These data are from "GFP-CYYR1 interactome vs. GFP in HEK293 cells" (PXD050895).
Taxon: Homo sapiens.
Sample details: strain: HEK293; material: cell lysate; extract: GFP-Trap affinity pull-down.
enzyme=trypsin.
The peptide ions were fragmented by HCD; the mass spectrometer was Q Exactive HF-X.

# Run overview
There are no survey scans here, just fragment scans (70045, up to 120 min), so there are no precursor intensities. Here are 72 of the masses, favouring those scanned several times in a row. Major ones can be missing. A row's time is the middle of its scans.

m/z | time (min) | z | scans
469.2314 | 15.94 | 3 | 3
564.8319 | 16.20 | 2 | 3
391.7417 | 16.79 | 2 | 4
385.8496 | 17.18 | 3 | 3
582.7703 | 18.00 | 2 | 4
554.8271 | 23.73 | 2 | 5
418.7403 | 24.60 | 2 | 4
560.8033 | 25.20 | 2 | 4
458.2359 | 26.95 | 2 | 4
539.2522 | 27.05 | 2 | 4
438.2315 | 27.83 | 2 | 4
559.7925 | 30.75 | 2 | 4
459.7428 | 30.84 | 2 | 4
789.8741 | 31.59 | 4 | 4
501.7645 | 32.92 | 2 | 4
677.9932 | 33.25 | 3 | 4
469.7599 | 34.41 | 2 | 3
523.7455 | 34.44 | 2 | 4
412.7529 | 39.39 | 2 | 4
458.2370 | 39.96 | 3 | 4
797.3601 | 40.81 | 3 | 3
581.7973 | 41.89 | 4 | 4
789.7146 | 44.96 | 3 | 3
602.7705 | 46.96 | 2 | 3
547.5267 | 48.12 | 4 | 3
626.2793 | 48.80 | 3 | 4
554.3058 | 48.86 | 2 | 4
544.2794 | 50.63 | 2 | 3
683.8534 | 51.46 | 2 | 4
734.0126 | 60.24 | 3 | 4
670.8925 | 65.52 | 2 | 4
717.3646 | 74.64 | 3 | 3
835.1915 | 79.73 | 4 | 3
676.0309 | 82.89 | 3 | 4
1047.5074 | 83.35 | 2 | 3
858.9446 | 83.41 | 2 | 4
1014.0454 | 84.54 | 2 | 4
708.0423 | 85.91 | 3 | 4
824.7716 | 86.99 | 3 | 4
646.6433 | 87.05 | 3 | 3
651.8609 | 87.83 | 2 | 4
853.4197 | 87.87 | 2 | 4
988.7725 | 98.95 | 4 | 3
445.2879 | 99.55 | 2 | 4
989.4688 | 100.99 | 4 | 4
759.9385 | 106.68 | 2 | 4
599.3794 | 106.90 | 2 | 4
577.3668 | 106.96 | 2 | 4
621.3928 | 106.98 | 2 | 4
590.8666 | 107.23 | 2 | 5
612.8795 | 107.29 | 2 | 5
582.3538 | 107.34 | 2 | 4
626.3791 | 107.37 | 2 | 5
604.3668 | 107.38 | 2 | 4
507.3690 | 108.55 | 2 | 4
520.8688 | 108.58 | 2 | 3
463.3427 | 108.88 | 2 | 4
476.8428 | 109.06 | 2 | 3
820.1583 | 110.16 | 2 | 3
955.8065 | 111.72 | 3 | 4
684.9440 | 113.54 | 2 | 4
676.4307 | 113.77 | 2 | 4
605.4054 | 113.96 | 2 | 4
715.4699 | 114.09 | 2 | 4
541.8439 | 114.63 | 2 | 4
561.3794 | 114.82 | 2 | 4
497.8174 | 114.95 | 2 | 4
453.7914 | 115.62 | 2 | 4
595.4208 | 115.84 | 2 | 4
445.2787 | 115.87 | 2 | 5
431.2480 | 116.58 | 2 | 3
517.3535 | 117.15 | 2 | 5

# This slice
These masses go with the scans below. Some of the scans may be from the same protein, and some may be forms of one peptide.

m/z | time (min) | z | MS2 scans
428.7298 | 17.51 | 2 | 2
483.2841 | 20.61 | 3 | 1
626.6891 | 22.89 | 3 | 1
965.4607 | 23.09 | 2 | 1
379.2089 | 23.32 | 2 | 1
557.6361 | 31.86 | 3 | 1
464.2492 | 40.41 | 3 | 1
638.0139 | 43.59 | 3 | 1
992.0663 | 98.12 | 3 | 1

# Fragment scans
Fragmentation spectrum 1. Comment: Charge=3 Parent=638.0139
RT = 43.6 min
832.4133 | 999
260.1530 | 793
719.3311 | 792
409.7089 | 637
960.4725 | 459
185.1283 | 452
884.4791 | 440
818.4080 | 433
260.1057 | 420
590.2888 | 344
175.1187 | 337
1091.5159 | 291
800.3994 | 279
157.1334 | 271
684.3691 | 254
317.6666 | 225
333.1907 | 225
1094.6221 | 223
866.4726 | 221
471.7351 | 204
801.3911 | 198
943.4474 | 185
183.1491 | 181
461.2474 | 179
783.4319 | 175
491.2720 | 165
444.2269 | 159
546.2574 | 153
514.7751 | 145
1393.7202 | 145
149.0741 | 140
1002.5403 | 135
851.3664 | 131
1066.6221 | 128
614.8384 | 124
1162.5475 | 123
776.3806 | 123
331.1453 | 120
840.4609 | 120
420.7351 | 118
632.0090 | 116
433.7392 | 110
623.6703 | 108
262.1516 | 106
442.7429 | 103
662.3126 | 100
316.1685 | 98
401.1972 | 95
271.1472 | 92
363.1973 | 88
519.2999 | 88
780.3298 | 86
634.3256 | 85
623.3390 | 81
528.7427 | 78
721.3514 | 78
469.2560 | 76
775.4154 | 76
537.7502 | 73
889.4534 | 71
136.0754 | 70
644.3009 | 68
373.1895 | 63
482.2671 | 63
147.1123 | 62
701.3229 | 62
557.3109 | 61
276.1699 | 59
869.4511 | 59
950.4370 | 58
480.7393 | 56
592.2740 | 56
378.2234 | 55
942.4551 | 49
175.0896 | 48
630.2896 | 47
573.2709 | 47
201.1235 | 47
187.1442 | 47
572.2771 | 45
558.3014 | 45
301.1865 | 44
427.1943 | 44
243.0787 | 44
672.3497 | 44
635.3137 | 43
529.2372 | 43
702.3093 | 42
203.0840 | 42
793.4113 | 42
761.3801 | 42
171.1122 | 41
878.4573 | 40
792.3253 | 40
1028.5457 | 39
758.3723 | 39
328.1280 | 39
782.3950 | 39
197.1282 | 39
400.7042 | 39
Best candidate: IGRIEDVTPIPSDSTRR
Probability: 0.99
Explained peaks:
b2 171.1122
y1 175.1187
y4²⁺ 260.1530
b5-H2O²⁺ 276.1699
y5²⁺ 317.6666
y7-H2O²⁺ 400.7042
y7-NH3²⁺ 401.1972
y7²⁺ 409.7089
b8-H2O²⁺ 433.7392
b8²⁺ 442.7429
b9-H2O²⁺ 482.2671
b9²⁺ 491.2720
y9²⁺ 514.7751
y4 519.2999
y11²⁺ 614.8384
precursor-H2O³⁺ 632.0090
y5 634.3256
internal PSDSTR 644.3009
y12²⁺ 672.3497
b6 684.3691
y6 721.3514
b15-H2O²⁺ 782.3950
b7 783.4319
y14²⁺ 793.4113
y7-H2O 800.3994
y7-NH3 801.3911
y7 818.4080
b8-H2O 866.4726
b16²⁺ 869.4511
b8 884.4791
y9 1028.5457
a10 1066.6221
b10 1094.6221
b13 1393.7202

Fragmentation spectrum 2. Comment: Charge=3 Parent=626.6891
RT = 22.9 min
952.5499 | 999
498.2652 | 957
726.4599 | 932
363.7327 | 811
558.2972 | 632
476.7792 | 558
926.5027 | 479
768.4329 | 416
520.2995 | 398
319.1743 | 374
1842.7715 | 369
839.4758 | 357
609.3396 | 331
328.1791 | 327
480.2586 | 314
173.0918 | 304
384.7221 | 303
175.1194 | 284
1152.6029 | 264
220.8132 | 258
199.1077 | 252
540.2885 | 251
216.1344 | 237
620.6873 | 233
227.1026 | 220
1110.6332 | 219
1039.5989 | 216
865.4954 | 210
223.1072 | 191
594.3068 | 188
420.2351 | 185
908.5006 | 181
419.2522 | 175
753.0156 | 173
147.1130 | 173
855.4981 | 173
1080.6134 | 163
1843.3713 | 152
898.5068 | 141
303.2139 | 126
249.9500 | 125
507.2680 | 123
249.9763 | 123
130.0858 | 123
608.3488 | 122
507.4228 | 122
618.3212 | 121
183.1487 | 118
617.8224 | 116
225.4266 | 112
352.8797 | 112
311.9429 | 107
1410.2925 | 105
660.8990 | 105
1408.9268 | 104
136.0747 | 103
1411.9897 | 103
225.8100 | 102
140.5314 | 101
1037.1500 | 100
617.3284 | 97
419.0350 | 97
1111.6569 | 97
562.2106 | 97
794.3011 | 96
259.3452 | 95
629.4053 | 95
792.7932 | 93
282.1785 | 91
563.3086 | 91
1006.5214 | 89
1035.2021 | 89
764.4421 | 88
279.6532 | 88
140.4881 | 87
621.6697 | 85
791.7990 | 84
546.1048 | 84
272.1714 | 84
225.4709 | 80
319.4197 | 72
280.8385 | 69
Best candidate: RNSVTPLASPEPTKKPR
Probability: 0.99
Explained peaks:
y1 175.1194
internal TP 199.1077
internal PE 227.1026
y2 272.1714
b5²⁺ 279.6532
internal PLA 282.1785
b6-H2O²⁺ 319.1743
b6²⁺ 328.1791
y6²⁺ 363.7327
b7²⁺ 384.7221
y7-H2O²⁺ 419.2522
b8²⁺ 420.2351
y8²⁺ 476.7792
y9²⁺ 520.2995
b5-H2O 540.2885
b5 558.2972
precursor-H2O³⁺ 620.6873
y5 629.4053
y6 726.4599
b7 768.4329
b8 839.4758
y7 855.4981
a9 898.5068
b9-H2O 908.5006
b9 926.5027
y8 952.5499
b10-NH3 1006.5214
y9 1039.5989
y10 1110.6332
b11 1152.6029

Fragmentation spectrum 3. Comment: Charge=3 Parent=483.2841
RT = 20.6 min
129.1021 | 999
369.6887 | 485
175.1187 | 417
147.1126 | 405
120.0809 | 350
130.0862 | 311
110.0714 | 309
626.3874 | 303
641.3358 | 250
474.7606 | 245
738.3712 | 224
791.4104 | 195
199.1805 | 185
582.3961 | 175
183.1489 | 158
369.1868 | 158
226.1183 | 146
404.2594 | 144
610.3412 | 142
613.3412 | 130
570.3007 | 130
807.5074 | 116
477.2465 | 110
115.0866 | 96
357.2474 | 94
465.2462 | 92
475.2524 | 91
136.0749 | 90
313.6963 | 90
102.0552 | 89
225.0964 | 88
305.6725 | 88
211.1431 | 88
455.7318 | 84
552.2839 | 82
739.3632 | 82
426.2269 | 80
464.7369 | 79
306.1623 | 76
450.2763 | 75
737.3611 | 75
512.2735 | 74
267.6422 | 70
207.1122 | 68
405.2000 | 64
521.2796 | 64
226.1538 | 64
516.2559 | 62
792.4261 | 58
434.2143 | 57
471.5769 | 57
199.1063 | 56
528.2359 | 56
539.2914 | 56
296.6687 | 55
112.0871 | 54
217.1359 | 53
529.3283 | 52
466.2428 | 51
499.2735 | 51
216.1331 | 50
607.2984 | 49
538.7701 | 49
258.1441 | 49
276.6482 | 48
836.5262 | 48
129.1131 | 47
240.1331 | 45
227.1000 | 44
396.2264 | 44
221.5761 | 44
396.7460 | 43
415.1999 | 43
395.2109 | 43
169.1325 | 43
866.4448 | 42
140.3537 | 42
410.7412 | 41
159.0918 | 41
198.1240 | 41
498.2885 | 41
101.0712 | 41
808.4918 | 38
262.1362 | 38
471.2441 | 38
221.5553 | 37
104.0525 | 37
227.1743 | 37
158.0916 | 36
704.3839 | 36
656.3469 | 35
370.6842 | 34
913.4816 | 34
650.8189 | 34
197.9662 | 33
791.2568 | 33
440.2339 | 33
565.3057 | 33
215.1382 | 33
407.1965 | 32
Best candidate: RAPASSAPQPKPLK
Probability: 0.90
Explained peaks:
immonium Q 101.0712
immonium R-NH3 112.0871
y1-H2O 129.1021
a1 129.1131
y1-NH3 130.0862
y1 147.1126
b6-H2O²⁺ 276.6482
y3 357.2474
y7²⁺ 404.2594
b5-NH3 466.2428
b6-H2O 552.2839
b6 570.3007
y5 582.3961
a7 613.3412
b7 641.3358
y7 807.5074
b9 866.4448

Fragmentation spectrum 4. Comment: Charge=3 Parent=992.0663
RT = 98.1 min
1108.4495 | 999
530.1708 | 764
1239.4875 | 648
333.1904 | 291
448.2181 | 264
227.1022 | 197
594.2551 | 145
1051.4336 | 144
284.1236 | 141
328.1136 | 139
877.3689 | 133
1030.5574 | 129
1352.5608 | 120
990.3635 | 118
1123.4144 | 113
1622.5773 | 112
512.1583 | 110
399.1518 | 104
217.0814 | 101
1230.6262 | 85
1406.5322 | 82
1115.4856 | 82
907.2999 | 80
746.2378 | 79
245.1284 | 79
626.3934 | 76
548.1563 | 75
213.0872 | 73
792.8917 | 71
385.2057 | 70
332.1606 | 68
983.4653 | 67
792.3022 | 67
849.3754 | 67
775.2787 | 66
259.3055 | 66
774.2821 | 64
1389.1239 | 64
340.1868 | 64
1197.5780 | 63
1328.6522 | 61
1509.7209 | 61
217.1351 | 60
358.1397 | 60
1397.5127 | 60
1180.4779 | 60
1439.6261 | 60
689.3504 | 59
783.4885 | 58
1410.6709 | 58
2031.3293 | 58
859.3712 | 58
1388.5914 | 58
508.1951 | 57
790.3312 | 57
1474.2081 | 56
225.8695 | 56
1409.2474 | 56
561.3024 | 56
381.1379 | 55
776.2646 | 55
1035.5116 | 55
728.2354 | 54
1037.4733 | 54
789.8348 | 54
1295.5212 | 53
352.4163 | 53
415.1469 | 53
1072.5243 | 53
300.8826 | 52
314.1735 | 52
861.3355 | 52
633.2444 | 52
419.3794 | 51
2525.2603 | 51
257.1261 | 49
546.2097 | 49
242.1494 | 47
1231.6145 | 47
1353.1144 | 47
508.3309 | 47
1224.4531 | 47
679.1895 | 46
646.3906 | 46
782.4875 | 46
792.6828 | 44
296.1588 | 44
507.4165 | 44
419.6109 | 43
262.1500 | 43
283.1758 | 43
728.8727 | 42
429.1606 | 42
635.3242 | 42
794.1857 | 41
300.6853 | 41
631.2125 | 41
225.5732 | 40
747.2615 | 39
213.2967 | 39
Best candidate: SEPDDSDPFSFDGPEIM(ox)GCT(-h2o)GCQIDWK
Probability: 0.85
Explained peaks:
b2 217.0814
internal GPE 284.1236
internal PDD 328.1136
internal PFS 332.1606
y2 333.1904
internal PEI 340.1868
b4 429.1606
y3 448.2181
internal PDDSD 530.1708
y4 561.3024
internal PFSFD 594.2551
b6 631.2125
y5 689.3504
b7-H2O 728.2354
b7 746.2378
y14²⁺ 789.8348
y14²⁺+i 790.3312
y7 849.3754
b9 990.3635
b11 1224.4531
y11 1239.4875
y12 1352.5608
b15 1622.5773

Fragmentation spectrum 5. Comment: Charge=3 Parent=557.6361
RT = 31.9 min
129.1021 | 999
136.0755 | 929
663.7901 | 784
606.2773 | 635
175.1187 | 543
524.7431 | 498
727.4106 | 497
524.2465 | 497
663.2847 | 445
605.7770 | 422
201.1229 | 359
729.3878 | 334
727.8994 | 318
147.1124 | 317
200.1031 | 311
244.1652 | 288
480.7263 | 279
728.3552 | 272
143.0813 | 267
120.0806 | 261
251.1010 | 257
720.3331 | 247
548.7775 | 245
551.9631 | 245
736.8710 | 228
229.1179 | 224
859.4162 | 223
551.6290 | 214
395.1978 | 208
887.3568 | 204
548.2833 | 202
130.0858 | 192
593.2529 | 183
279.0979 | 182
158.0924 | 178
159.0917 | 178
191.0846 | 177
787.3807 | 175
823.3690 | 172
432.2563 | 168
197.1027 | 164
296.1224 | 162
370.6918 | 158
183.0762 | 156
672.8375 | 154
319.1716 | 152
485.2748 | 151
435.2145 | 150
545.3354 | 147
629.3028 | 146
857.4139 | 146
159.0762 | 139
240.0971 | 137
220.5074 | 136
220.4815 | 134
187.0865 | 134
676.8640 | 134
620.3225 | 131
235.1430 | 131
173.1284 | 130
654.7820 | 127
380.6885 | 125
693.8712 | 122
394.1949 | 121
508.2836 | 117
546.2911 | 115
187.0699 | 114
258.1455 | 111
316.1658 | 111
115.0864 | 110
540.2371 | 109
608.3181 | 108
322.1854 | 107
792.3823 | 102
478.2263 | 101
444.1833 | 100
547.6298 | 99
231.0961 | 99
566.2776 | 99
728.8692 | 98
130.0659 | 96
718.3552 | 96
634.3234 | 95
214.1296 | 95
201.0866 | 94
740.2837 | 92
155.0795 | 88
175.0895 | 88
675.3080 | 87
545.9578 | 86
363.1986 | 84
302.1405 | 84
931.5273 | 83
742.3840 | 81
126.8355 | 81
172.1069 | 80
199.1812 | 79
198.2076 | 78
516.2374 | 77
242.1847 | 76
Best candidate: GRAPSRDEGSLLLGSR
Probability: 0.99
Explained peaks:
y1-NH3 158.0924
y1 175.1187
b2-NH3 197.1027
b2 214.1296
y3 319.1716
b7²⁺ 370.6918
y4 432.2563
b8²⁺ 435.2145
y5 545.3354
precursor-H2O³⁺ 551.6290
precursor-NH3³⁺ 551.9631
b6-NH3 608.3181
b12²⁺ 620.3225
b13²⁺ 676.8640
y13²⁺ 693.8712
y14²⁺ 729.3878
y9 931.5273

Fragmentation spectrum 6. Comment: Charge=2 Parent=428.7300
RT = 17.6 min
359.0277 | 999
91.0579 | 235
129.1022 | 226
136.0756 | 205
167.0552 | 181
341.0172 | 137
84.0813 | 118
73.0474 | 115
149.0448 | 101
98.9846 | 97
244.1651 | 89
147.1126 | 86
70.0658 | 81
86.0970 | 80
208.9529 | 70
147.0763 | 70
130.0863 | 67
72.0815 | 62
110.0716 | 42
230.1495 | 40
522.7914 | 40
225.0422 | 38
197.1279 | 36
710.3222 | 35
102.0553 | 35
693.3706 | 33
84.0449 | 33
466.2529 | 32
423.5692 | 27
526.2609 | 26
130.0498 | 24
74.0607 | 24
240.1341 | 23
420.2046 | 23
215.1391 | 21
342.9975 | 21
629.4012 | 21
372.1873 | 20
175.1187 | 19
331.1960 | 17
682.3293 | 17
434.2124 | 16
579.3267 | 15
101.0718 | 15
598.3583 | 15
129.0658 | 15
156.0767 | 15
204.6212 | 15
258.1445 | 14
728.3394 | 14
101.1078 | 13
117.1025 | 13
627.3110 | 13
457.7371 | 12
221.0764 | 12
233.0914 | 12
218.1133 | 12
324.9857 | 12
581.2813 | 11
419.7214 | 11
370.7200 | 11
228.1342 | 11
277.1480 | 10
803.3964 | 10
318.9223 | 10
Best candidate: TKTPGPGAQ
Probability: 0.70
Explained peaks:
immonium P 70.0658
a1 74.0607
immonium Q-NH3 84.0449
immonium K-NH3 84.0813
immonium Q 101.0718
immonium K 101.1078
y1-H2O 129.0658
y1-NH3 130.0498
y1 147.0763
y2 218.1133
b2 230.1495
b3 331.1960
y4 372.1873
precursor-H2O²⁺ 419.7214
y6 526.2609
y7 627.3110

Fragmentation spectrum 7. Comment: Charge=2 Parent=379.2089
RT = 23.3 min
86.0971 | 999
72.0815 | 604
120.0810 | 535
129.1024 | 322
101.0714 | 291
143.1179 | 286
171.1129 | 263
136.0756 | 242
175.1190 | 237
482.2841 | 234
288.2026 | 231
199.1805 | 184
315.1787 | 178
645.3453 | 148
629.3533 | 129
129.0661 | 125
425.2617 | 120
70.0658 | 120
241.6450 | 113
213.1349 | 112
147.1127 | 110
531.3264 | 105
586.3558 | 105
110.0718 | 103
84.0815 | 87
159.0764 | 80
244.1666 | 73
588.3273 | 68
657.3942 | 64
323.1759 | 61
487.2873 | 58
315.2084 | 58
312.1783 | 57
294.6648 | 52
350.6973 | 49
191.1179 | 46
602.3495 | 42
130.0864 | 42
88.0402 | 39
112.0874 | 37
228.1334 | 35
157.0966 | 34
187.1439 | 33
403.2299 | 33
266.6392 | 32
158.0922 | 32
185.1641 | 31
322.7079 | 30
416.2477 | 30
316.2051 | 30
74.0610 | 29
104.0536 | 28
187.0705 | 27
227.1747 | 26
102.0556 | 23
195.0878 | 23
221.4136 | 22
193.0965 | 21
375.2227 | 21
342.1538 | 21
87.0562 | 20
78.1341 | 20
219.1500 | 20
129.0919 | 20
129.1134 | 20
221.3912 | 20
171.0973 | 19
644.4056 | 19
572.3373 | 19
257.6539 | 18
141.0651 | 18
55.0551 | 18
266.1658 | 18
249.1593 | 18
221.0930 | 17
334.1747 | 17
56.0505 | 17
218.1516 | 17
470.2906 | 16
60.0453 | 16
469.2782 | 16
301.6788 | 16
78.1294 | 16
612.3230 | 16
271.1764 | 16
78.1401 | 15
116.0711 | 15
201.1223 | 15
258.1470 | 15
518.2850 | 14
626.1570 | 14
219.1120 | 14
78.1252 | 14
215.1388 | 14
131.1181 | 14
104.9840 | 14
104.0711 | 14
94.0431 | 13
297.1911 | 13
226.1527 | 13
Best candidate: GAFGHLR
Probability: 0.99
Explained peaks:
immonium L/I 86.0971
a2 101.0714
immonium H 110.0718
immonium R-NH3 112.0874
immonium F 120.0810
b2 129.0661
immonium R 129.1134
y1-NH3 158.0922
y1 175.1190
internal AF-CO 191.1179
internal GH 195.0878
internal AF 219.1120
y4²⁺ 241.6450
y2-NH3 271.1764
y2 288.2026
y5²⁺ 315.1787
internal FGH 342.1538
y6²⁺ 350.6973
y3 425.2617
y4 482.2841
y5-NH3 612.3230
y5 629.3533
Likely co-fragmented peptide: VAVATPAK/2 at m/z 378.73, with y1 147.1127, b2 171.1129, y2 218.1516, y4 416.2477, y5 487.2873, y6 586.3558, y7 657.3942

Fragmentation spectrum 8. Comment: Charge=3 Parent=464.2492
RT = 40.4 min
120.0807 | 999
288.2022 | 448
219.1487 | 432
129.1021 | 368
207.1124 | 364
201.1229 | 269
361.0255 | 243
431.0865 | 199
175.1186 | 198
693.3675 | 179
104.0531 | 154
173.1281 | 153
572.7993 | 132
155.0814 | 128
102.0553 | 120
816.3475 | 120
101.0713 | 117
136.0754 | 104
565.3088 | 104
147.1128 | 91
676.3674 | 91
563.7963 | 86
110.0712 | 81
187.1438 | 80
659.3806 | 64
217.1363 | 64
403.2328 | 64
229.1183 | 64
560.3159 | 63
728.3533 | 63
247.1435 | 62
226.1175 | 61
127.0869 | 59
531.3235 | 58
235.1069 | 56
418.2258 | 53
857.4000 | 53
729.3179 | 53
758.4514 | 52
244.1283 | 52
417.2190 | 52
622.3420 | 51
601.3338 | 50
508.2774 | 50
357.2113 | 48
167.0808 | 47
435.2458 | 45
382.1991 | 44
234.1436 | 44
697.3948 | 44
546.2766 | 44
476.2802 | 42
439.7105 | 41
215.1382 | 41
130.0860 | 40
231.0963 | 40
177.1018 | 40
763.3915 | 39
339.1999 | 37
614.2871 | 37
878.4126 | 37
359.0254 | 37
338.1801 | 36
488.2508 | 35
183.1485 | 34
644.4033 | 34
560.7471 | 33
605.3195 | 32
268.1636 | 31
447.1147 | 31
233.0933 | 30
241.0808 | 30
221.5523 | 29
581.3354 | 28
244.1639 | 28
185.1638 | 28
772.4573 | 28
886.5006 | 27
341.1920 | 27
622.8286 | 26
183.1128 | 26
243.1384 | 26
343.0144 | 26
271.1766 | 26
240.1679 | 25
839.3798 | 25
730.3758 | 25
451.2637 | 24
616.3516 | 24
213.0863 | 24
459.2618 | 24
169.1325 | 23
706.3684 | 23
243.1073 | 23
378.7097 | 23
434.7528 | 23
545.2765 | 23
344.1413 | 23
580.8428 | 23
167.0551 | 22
Best candidate: FVEEQNLKDLR
Probability: 0.99
Explained peaks:
immonium Q 101.0713
immonium E 102.0553
immonium F 120.0807
y1 175.1186
a2 219.1487
b2 247.1435
y2-NH3 271.1766
y2 288.2022
y9³⁺ 382.1991
y3 403.2328
y7-H2O²⁺ 434.7528
y7-NH3²⁺ 435.2458
y8²⁺ 508.2774
y4 531.3235
y9-H2O²⁺ 563.7963
y9²⁺ 572.7993
y10²⁺ 622.3420
y5 644.4033
b6-H2O 729.3179
y6 758.4514
y7 886.5006
Likely co-fragmented peptide: IDKLMIEMDGTENKSK/4 at m/z 463.74, with y1 147.1128, b2 229.1183, y2 234.1436, b3 357.2113, y4 476.2802, b5 601.3338, y5 605.3195, y6 706.3684, y7 763.3915

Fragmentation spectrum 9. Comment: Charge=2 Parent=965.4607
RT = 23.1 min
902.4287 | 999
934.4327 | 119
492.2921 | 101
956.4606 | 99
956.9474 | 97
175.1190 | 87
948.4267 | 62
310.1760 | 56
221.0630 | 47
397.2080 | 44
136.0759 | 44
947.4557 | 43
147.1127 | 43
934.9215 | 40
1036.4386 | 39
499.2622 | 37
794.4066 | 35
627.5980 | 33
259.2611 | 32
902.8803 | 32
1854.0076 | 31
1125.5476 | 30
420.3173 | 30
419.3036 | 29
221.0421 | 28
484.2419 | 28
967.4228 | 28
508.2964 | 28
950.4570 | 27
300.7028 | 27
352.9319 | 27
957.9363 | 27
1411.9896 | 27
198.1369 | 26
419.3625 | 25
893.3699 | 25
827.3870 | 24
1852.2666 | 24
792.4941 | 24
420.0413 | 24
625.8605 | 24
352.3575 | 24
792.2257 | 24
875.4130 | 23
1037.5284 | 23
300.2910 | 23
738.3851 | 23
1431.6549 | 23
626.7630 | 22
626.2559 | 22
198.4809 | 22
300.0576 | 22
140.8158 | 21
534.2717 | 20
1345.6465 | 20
Best candidate: RSPSAPAATSSASSSTSSYK
Probability: 0.90
Explained peaks:
immonium Y 136.0759
y1 147.1127
y2 310.1760
y3 397.2080
y4 484.2419
b5 499.2622
b8 738.3851
precursor-H2O²⁺ 956.4606
precursor-NH3²⁺ 956.9474
b15 1345.6465
y15 1431.6549

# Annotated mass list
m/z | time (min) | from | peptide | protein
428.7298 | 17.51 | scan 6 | TKTPGPGAQ (uncertain) | RPS14, if the peptide is right
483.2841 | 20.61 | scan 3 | RAPASSAPQPKPLK | LRRC41
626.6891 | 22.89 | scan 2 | RNSVTPLASPEPTKKPR | PFKFB3
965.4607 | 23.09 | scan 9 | RSPSAPAATSSASSSTSSYK | LRRC41
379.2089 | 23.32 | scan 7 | GAFGHLR | LRRC41
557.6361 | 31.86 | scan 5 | GRAPSRDEGSLLLGSR | LRRC41
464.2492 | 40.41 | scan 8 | FVEEQNLKDLR | PFKFB3
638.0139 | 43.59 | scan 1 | IGRIEDVTPIPSDSTRR | RPS14
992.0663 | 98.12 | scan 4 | SEPDDSDPFSFDGPEIM(ox)GCT(-h2o)GCQIDWK | NAP1L1

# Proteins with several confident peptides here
- Scans 2 and 8: 2 peptides of 6-phosphofructo-2-kinase/fructose-2,6-bisphosphatase 3 (PFKFB3, Q16875). These scans cover residues 285-295 and 459-475 of its 520 residues.
- Scans 3, 5, 7 and 9: 4 peptides of Leucine-rich repeat-containing protein 41 (LRRC41, Q15345). These scans cover residues 272-287, 356-389 and 762-768 of its 812 residues.